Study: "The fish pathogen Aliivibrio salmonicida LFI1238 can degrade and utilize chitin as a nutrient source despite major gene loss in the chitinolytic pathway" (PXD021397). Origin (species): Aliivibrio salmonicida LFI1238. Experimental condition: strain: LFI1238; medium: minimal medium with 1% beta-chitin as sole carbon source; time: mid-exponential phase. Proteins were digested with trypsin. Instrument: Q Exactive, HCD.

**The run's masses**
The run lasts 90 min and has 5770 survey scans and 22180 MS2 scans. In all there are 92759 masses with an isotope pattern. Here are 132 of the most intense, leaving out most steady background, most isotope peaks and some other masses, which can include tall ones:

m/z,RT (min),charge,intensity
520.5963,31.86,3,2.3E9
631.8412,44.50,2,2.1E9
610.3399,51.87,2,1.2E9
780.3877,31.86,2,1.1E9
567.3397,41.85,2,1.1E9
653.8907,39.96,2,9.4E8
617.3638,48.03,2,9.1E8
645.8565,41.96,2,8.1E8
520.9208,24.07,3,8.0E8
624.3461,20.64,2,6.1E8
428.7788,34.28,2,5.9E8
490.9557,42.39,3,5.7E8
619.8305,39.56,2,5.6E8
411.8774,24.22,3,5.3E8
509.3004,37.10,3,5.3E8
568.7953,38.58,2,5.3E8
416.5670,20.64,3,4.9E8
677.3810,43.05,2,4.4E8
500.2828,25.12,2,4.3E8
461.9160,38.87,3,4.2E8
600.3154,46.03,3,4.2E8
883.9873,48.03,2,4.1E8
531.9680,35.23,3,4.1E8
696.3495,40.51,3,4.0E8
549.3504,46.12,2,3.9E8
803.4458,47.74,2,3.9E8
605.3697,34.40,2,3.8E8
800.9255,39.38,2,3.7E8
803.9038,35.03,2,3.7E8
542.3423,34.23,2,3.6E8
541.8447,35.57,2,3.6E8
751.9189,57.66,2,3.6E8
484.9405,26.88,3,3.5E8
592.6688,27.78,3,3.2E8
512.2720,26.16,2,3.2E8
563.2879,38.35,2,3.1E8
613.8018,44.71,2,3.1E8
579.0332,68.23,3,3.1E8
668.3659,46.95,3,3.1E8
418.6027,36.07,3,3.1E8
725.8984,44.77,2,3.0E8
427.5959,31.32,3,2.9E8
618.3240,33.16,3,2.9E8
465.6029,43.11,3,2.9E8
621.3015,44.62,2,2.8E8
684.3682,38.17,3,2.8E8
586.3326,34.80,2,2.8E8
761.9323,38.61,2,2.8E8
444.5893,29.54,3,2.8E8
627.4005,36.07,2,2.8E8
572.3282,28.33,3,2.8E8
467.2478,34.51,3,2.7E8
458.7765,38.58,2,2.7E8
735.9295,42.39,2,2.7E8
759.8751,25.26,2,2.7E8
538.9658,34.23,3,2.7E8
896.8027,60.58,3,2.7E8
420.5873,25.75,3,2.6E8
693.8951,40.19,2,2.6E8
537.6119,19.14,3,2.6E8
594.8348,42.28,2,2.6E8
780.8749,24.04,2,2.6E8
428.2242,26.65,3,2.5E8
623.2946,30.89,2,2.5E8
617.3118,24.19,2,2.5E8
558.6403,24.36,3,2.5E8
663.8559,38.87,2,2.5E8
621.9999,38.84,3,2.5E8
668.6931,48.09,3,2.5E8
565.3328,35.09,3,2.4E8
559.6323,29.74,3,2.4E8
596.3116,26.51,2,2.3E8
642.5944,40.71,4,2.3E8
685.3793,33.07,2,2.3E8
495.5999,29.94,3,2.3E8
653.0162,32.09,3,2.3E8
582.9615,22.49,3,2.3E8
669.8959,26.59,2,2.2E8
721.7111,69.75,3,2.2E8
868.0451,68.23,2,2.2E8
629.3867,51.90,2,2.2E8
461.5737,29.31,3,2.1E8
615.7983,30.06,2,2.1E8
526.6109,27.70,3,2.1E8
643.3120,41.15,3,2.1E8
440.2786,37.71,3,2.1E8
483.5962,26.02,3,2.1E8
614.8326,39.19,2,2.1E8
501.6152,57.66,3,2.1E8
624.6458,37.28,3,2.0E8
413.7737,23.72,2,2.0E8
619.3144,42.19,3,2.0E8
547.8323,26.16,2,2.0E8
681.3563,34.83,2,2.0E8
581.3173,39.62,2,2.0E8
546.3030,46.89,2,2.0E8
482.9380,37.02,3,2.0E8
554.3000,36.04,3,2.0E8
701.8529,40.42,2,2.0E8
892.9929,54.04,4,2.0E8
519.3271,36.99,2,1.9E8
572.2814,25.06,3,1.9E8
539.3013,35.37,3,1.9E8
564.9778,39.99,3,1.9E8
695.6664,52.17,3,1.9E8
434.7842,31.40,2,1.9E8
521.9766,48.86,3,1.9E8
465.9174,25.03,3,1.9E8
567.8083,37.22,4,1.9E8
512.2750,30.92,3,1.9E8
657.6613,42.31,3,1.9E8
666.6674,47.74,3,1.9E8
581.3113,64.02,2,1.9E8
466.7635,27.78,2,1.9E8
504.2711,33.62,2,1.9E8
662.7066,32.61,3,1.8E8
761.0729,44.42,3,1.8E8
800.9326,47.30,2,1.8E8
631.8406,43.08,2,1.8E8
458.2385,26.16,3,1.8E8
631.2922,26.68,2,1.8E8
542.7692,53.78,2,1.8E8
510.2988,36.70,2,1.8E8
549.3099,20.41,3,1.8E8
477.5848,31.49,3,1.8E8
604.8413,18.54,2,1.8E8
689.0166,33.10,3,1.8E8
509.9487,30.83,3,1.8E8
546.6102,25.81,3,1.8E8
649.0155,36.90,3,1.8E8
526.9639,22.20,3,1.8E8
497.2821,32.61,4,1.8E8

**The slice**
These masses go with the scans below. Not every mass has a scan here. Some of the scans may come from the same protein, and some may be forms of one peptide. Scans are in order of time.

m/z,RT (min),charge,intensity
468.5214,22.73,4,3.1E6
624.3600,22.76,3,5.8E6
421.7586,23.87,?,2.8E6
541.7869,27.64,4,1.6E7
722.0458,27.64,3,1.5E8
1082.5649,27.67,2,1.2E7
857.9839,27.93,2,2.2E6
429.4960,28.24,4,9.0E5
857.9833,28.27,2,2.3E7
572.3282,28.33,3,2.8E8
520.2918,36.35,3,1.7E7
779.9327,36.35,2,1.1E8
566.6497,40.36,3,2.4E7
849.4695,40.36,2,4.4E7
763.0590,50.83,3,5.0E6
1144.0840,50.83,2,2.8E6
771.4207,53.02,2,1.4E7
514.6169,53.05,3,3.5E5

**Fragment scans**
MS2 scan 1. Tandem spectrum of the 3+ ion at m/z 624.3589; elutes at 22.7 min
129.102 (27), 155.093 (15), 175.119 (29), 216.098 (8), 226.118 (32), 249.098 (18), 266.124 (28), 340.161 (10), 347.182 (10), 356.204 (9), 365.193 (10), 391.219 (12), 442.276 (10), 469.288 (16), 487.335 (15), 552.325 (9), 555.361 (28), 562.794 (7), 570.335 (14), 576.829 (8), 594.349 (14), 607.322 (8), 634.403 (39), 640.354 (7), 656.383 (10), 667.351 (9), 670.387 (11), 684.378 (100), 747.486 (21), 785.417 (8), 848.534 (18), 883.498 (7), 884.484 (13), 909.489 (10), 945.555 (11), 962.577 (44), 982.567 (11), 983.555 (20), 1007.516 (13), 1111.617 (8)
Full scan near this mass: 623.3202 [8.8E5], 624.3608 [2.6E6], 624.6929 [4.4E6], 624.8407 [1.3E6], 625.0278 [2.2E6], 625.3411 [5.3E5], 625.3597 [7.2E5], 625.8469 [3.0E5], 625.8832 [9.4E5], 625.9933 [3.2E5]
Peak annotations:
- y1, 175.12
- int. TN, 216.10
- int. PQ, 226.12
- int. NPQ, 340.16
- b3, 356.20
- b7++, 391.22
- b4, 469.29
- y4, 487.34
- b5-H2O, 552.33
- b10++, 562.79
- b5, 570.34
- y10++, 594.35
- y5, 634.40
- a6, 656.38
- b6-NH3, 667.35
- b6, 684.38
- y6, 747.49
- y7, 848.53
- b8, 909.49
- y8-NH3, 945.56
- y8, 962.58
Matches:
- RQAITNPQNTLFAIKR (0.99)
Source protein: Chaperone protein DnaK (dnaK, B6EKA1)

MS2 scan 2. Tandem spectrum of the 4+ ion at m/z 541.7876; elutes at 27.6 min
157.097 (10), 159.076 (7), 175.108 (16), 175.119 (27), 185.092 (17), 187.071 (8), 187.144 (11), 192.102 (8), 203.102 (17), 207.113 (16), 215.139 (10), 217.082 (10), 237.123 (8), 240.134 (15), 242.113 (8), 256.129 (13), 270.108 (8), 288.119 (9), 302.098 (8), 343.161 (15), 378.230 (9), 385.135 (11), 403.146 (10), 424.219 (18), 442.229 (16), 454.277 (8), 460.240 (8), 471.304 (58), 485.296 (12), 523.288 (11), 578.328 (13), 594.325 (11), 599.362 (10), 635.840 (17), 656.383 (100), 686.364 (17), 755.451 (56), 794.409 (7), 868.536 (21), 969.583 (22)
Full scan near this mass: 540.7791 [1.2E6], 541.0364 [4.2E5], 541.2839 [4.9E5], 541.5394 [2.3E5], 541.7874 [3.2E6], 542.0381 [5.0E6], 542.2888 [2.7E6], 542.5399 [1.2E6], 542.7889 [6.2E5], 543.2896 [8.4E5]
Peak annotations:
- int. VG, 157.10
- int. AS, 159.08
- a2, 175.11
- y1, 175.12
- b2-H2O, 185.09
- int. GE, 187.07
- int. TL-CO, 187.14
- b2, 203.10
- int. TL, 215.14
- int. TD, 217.08
- b3-H2O, 256.13
- int. GET-H2O, 270.11
- int. GET, 288.12
- int. DGE, 302.10
- b4-H2O, 343.16
- y7++, 378.23
- int. TDGE, 403.15
- b5-H2O, 442.23
- y4-NH3, 454.28
- b5, 460.24
- y4, 471.30
- y9++, 485.30
- y11++, 578.33
- y5, 599.36
- y12++, 635.84
- y6, 656.38
- y13++, 686.36
- y7, 755.45
- y15-H2O++, 794.41
- y8, 868.54
- y9, 969.58
Matches:
- TTASVVAYTDGETLVGQPAKR (0.99)
Source protein: Chaperone protein DnaK (dnaK, B6EKA1)

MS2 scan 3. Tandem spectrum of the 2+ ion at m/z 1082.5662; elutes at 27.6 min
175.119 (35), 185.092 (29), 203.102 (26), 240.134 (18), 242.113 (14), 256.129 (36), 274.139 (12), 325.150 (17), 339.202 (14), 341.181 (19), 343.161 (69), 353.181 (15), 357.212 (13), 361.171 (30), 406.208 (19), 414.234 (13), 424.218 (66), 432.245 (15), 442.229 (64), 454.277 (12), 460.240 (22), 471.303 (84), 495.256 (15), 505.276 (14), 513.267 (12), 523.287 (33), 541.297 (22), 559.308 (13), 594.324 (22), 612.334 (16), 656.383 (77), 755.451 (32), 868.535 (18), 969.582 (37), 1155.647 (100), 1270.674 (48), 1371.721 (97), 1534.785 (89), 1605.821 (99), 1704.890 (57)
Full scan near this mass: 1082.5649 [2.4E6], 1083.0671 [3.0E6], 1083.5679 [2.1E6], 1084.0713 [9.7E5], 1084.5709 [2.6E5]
The same neutral mass as scan 2, in a different charge state and at about the same time. Recurring here: that scan's b2, b5, y1, y4, y6, y7, y8 and y9.
Peak annotations:
- y1, 175.12
- b2-H2O, 185.09
- b2, 203.10
- b3-H2O, 256.13
- b3, 274.14
- b4-H2O, 343.16
- int. ASVV, 357.21
- b4, 361.17
- a5, 432.25
- b5-H2O, 442.23
- y4-NH3, 454.28
- b5, 460.24
- y4, 471.30
- b6-H2O, 541.30
- b6, 559.31
- b7-H2O, 612.33
- y6, 656.38
- y7, 755.45
- y8, 868.54
- y9, 969.58
- y11, 1155.65
- y12, 1270.67
- y13, 1371.72
- y14, 1534.79
- y15, 1605.82
- y16, 1704.89
Matches:
- TTASVVAYTDGETLVGQPAKR (0.99)
Source protein: Chaperone protein DnaK (dnaK, B6EKA1)

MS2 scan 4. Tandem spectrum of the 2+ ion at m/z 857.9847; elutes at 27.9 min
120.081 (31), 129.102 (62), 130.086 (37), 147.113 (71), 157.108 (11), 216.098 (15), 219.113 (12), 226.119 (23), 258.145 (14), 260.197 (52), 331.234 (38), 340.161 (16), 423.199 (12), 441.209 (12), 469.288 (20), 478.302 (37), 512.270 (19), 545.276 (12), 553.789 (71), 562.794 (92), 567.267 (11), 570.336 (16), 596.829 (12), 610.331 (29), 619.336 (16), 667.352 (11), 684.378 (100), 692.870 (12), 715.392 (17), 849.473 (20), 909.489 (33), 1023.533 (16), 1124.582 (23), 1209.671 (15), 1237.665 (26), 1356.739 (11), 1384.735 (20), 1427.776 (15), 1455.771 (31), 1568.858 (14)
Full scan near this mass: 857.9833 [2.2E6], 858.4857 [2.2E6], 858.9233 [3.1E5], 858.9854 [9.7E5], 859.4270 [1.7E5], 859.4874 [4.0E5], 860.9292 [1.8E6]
Compared with scan 1, this peptide measures about 156.10 Da lighter. The peaks in common include that scan's b4, b5, b6, b8 and b10++. Moved by the same mass: that scan's y4 to 331.23 (y3 here), y5 to 478.30 (y4 here).
Peak annotations:
- immonium F, 120.08
- y1-H2O, 129.10
- y1-NH3, 130.09
- y1, 147.11
- int. TN, 216.10
- int. FA, 219.11
- int. PQ, 226.12
- y2, 260.20
- y3, 331.23
- int. NPQ, 340.16
- int. TNPQ, 441.21
- b4, 469.29
- y4, 478.30
- b9++, 512.27
- b10-H2O++, 553.79
- b10++, 562.79
- b5, 570.34
- b11-H2O++, 610.33
- b11++, 619.34
- b6-NH3, 667.35
- b6, 684.38
- b12++, 692.87
- precursor-NH3++, 849.47
- b8, 909.49
- b9, 1023.53
- b10, 1124.58
- a11, 1209.67
- b11, 1237.67
- a12, 1356.74
- b12, 1384.74
- a13, 1427.78
- b13, 1455.77
- b14, 1568.86
Matches:
- RQAITNPQNTLFAIK (0.99)
Source protein: Chaperone protein DnaK (dnaK, B6EKA1)

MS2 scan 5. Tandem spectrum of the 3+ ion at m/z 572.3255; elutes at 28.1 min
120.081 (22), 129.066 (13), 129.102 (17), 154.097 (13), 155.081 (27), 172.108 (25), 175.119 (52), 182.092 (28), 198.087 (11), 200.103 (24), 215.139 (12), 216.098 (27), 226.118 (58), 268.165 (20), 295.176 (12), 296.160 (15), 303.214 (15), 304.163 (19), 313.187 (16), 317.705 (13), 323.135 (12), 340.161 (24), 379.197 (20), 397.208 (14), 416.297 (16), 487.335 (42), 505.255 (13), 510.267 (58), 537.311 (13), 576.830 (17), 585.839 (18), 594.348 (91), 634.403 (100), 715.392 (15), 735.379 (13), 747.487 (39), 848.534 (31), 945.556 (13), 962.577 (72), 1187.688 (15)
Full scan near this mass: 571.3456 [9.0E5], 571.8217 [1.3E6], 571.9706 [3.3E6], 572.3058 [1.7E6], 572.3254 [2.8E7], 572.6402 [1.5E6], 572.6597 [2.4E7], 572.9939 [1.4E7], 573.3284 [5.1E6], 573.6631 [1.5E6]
Compared with scan 1, this peptide measures about 156.10 Da lighter. Recurring here: that scan's y1, y4, y5, y6, y7, y8 and y10++. Shifted by that mass: that scan's b3 to 200.10 (b2 here), b4 to 313.19 (b3 here).
Peak annotations:
- immonium F, 120.08
- a2, 172.11
- y1, 175.12
- b2-H2O, 182.09
- int. TN-H2O, 198.09
- b2, 200.10
- int. IT, 215.14
- int. TN, 216.10
- int. PQ, 226.12
- b3-H2O, 295.18
- b3-NH3, 296.16
- y2, 303.21
- b3, 313.19
- y5++, 317.71
- int. NPQ, 340.16
- b4-NH3, 397.21
- y3, 416.30
- y4, 487.34
- b5-H2O, 510.27
- y9-NH3++, 537.31
- y10-NH3++, 585.84
- y10++, 594.35
- y5, 634.40
- b7-H2O, 735.38
- y6, 747.49
- y7, 848.53
- y8-NH3, 945.56
- y8, 962.58
- y10, 1187.69
Matches:
- QAITNPQNTLFAIKR (0.99)
Source protein: Chaperone protein DnaK (dnaK, B6EKA1)

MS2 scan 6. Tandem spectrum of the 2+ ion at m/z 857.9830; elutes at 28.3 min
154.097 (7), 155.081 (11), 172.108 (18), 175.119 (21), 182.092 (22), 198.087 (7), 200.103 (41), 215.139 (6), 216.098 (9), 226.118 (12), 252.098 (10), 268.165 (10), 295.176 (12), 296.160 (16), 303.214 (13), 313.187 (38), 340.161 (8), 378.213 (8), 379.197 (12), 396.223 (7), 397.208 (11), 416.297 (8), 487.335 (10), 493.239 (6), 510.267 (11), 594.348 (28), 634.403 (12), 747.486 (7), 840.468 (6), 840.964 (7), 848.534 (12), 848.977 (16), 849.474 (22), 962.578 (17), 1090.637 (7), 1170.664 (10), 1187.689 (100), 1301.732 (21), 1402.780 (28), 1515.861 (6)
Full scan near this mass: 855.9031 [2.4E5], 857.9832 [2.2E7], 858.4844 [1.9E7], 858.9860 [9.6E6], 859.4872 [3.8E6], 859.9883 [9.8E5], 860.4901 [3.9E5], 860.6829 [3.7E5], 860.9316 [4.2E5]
The same neutral mass as scan 5, at another charge and at about the same time. Recurring here: scan 5's y3, y4, y5, y6, y7, y8, y10 and y10++.
Peak annotations:
- a2, 172.11
- y1, 175.12
- b2-H2O, 182.09
- int. TN-H2O, 198.09
- b2, 200.10
- int. IT, 215.14
- int. TN, 216.10
- int. PQ, 226.12
- b3-H2O, 295.18
- b3-NH3, 296.16
- y2, 303.21
- b3, 313.19
- int. NPQ, 340.16
- b4-H2O, 396.22
- b4-NH3, 397.21
- y3, 416.30
- y4, 487.34
- b5-H2O, 510.27
- y10++, 594.35
- y5, 634.40
- y6, 747.49
- y7, 848.53
- precursor-H2O++, 848.98
- precursor-NH3++, 849.47
- y8, 962.58
- y9, 1090.64
- y10-NH3, 1170.66
- y10, 1187.69
- y11, 1301.73
- y12, 1402.78
- y13, 1515.86
Matches:
- QAITNPQNTLFAIKR (0.99)
Source protein: Chaperone protein DnaK (dnaK, B6EKA1)

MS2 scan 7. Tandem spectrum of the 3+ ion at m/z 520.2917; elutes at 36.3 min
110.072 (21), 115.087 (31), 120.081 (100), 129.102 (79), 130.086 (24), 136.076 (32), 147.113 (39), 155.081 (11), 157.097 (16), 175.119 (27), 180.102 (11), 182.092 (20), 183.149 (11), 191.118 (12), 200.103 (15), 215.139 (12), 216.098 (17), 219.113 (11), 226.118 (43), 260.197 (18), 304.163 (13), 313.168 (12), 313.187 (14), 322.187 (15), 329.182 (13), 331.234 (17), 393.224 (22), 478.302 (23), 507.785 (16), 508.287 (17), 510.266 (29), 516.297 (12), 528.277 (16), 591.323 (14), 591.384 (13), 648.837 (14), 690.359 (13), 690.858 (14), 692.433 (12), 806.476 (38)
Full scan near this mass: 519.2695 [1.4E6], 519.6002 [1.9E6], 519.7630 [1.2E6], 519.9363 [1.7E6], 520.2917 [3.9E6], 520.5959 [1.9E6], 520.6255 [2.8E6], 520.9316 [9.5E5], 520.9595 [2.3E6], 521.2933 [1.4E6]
Relative to scan 6, the neutral mass is about 156.10 Da lighter. Shared peaks include scan 6's b2 and b3. Shifted by that mass: scan 6's y2 to 147.11 (y1 here), y3 to 260.20 (y2 here), y4 to 331.23 (y3 here), y5 to 478.30 (y4 here), y6 to 591.38 (y5 here).
Peak annotations:
- immonium F, 120.08
- y1-H2O, 129.10
- y1-NH3, 130.09
- y1, 147.11
- b2-H2O, 182.09
- int. FA-CO, 191.12
- b2, 200.10
- int. IT, 215.14
- int. TN, 216.10
- int. FA, 219.11
- int. PQ, 226.12
- y2, 260.20
- b3, 313.19
- int. ITN, 329.18
- y3, 331.23
- y4, 478.30
- y9-NH3++, 507.79
- y9-NH3++ 13C, 508.29
- b5-H2O, 510.27
- y9++, 516.30
- b5, 528.28
- y5, 591.38
- y6, 692.43
- y7, 806.48
Matches:
- QAITNPQNTLFAIK (0.99)
Source protein: Chaperone protein DnaK (dnaK, B6EKA1)

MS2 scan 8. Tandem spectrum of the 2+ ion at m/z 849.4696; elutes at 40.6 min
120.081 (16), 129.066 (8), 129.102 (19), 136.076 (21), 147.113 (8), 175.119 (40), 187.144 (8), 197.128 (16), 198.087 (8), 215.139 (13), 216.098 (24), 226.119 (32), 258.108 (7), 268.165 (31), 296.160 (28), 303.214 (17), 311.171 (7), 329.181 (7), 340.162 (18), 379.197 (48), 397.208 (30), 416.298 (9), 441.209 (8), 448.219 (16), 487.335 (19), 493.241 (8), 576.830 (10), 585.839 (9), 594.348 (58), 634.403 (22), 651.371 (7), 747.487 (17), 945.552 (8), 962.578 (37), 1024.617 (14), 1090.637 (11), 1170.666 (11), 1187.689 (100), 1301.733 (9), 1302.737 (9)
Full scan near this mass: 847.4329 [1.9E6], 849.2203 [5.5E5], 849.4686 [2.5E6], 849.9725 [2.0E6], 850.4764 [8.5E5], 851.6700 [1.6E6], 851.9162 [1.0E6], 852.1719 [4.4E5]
Compared with scan 6, this peptide measures about 17.03 Da lighter. Shared peaks include scan 6's y4, y5, y6, y8, y9, y10, y10++ and y11. Shifted by that mass: that scan's b3 to 296.16.
Peak annotations:
- immonium F, 120.08
- y1, 175.12
- int. IT-CO, 187.14
- int. IT-H2O, 197.13
- int. TN-H2O, 198.09
- int. IT, 215.14
- int. TN, 216.10
- int. PQ, 226.12
- a3, 268.17
- b3, 296.16
- y2, 303.21
- int. ITN-H2O, 311.17
- int. ITN, 329.18
- int. NPQ, 340.16
- b4-H2O, 379.20
- b4, 397.21
- y3, 416.30
- int. TNPQ, 441.21
- y4, 487.34
- b5-H2O, 493.24
- y10-NH3++, 585.84
- y10++, 594.35
- y5, 634.40
- y11++, 651.37
- y6, 747.49
- y8-NH3, 945.55
- y8, 962.58
- y9, 1090.64
- y10-NH3, 1170.67
- y10, 1187.69
- y11, 1301.73
- y11 13C, 1302.74
Matches:
- [-17.0265]-QAITNPQNTLFAIKR (0.99)
Source protein: Chaperone protein DnaK (dnaK, B6EKA1)

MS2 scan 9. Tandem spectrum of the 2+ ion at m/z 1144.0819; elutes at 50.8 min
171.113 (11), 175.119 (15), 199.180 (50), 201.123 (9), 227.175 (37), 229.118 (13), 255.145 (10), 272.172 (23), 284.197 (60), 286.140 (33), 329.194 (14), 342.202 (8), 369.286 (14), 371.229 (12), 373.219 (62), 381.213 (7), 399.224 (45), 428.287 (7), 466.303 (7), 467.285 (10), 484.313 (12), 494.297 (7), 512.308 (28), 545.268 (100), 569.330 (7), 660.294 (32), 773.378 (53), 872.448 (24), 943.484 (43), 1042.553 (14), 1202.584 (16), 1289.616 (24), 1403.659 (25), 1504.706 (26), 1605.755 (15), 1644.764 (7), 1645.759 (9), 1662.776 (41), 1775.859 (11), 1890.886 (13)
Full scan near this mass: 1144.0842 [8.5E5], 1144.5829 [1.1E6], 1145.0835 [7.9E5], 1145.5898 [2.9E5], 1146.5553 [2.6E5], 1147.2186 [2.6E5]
Peak annotations:
- int. IG, 171.11
- y1, 175.12
- a2, 199.18
- int. ID-CO, 201.12
- b2, 227.18
- int. ID, 229.12
- y2-NH3, 255.15
- y2, 272.17
- b3, 284.20
- int. GID, 286.14
- int. IDL, 342.20
- y3, 373.22
- int. IGID, 399.22
- a5, 484.31
- b5-H2O, 494.30
- b5, 512.31
- y5, 545.27
- y6, 660.29
- y7, 773.38
- y8, 872.45
- y9, 943.48
- y10, 1042.55
- y11, 1202.58
- y12, 1289.62
- y13, 1403.66
- y14, 1504.71
- y15, 1605.76
- y16-H2O, 1644.76
- y16-NH3, 1645.76
- y16, 1662.78
- y17, 1775.86
- y18, 1890.89
Matches:
- IIGIDLGTTNSC[+57.0215]VAVLDGDTPR (0.99)
Source protein: Chaperone protein DnaK (dnaK, B6EKA1)

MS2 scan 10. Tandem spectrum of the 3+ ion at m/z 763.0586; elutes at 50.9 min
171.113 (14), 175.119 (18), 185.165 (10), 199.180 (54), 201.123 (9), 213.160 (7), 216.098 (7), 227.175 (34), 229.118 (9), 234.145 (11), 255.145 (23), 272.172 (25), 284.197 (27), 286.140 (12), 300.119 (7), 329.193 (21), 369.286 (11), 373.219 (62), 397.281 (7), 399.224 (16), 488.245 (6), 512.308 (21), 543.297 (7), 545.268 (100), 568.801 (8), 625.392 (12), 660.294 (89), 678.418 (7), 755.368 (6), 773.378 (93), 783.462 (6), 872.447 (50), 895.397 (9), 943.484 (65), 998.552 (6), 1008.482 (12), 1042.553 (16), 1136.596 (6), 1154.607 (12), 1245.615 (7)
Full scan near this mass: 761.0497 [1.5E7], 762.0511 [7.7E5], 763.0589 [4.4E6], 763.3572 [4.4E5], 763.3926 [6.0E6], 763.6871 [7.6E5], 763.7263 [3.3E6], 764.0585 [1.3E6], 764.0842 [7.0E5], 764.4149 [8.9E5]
Same neutral mass as scan 9, in a different charge state and at about the same time. The peaks in common include scan 9's y2, y3, y5, y6, y7, y8, y9 and y10.
Peak annotations:
- int. IG, 171.11
- y1, 175.12
- int. VL-CO, 185.17
- a2, 199.18
- int. ID-CO, 201.12
- int. VL, 213.16
- int. TN, 216.10
- b2, 227.18
- int. ID, 229.12
- y2-NH3, 255.15
- y2, 272.17
- b3, 284.20
- int. GID, 286.14
- a4, 369.29
- y3, 373.22
- b4, 397.28
- int. IGID, 399.22
- y4, 488.25
- b5, 512.31
- y5, 545.27
- b6, 625.39
- y6, 660.29
- y7-H2O, 755.37
- y7, 773.38
- b8, 783.46
- y8, 872.45
- y9, 943.48
- b10, 998.55
- y10, 1042.55
- b12, 1245.62
Matches:
- IIGIDLGTTNSC[+57.0215]VAVLDGDTPR (0.99)
Source protein: Chaperone protein DnaK (dnaK, B6EKA1)

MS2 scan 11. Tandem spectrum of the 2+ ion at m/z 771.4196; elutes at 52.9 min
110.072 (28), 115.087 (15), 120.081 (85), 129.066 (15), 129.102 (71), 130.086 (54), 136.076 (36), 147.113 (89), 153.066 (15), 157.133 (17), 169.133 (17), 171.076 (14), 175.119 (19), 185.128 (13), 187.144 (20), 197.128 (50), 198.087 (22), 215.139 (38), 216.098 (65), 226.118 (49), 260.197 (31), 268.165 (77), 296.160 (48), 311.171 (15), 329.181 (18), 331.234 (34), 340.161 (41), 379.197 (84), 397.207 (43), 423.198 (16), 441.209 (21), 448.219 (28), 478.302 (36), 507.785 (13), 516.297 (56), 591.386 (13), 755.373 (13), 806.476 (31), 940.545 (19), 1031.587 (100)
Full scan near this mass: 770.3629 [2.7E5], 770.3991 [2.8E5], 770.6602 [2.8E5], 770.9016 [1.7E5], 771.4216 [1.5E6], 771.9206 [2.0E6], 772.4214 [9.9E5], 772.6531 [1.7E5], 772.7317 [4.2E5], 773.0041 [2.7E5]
Against scan 7, the neutral mass is about 17.03 Da lighter. Recurring here: that scan's y1, y2, y3, y4, y5, y7 and y9++. Shifted by that mass: scan 7's b3 to 296.16.
Peak annotations:
- immonium F, 120.08
- y1-H2O, 129.10
- y1-NH3, 130.09
- y1, 147.11
- int. AI-CO, 157.13
- int. AI, 185.13
- int. IT-CO, 187.14
- int. IT-H2O, 197.13
- int. TN-H2O, 198.09
- int. IT, 215.14
- int. TN, 216.10
- int. PQ, 226.12
- y2, 260.20
- a3, 268.17
- b3, 296.16
- int. ITN-H2O, 311.17
- int. ITN, 329.18
- y3, 331.23
- int. NPQ, 340.16
- b4-H2O, 379.20
- b4, 397.21
- int. TNPQ, 441.21
- y4, 478.30
- y9-NH3++, 507.79
- y9++, 516.30
- y5, 591.39
- y7, 806.48
- y9, 1031.59
Matches:
- [-17.0265]-QAITNPQNTLFAIK (0.99)
Source protein: Chaperone protein DnaK (dnaK, B6EKA1)

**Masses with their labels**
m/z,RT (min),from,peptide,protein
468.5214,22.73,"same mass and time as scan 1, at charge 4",RQAITNPQNTLFAIKR,dnaK
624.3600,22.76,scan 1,RQAITNPQNTLFAIKR,dnaK
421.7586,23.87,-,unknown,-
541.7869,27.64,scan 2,TTASVVAYTDGETLVGQPAKR,dnaK
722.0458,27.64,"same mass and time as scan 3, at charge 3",TTASVVAYTDGETLVGQPAKR,dnaK
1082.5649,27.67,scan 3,TTASVVAYTDGETLVGQPAKR,dnaK
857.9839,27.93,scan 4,RQAITNPQNTLFAIK,dnaK
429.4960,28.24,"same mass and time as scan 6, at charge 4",QAITNPQNTLFAIKR,dnaK
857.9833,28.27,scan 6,QAITNPQNTLFAIKR,dnaK
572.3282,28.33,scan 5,QAITNPQNTLFAIKR,dnaK
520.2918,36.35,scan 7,QAITNPQNTLFAIK,dnaK
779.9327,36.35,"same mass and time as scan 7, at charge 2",QAITNPQNTLFAIK,dnaK
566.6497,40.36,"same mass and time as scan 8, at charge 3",[-17.0265]-QAITNPQNTLFAIKR,dnaK
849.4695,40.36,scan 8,[-17.0265]-QAITNPQNTLFAIKR,dnaK
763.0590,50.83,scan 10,IIGIDLGTTNSC[+57.0215]VAVLDGDTPR,dnaK
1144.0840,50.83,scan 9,IIGIDLGTTNSC[+57.0215]VAVLDGDTPR,dnaK
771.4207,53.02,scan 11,[-17.0265]-QAITNPQNTLFAIK,dnaK
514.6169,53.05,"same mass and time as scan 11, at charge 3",[-17.0265]-QAITNPQNTLFAIK,dnaK

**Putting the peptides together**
- Scans 1, 2, 3, 4, 5, 6, 7, 8, 9, 10 and 11: 6 peptides of Chaperone protein DnaK (dnaK, B6EKA1). These scans cover residues 4-25 and 35-70 of its 633 residues.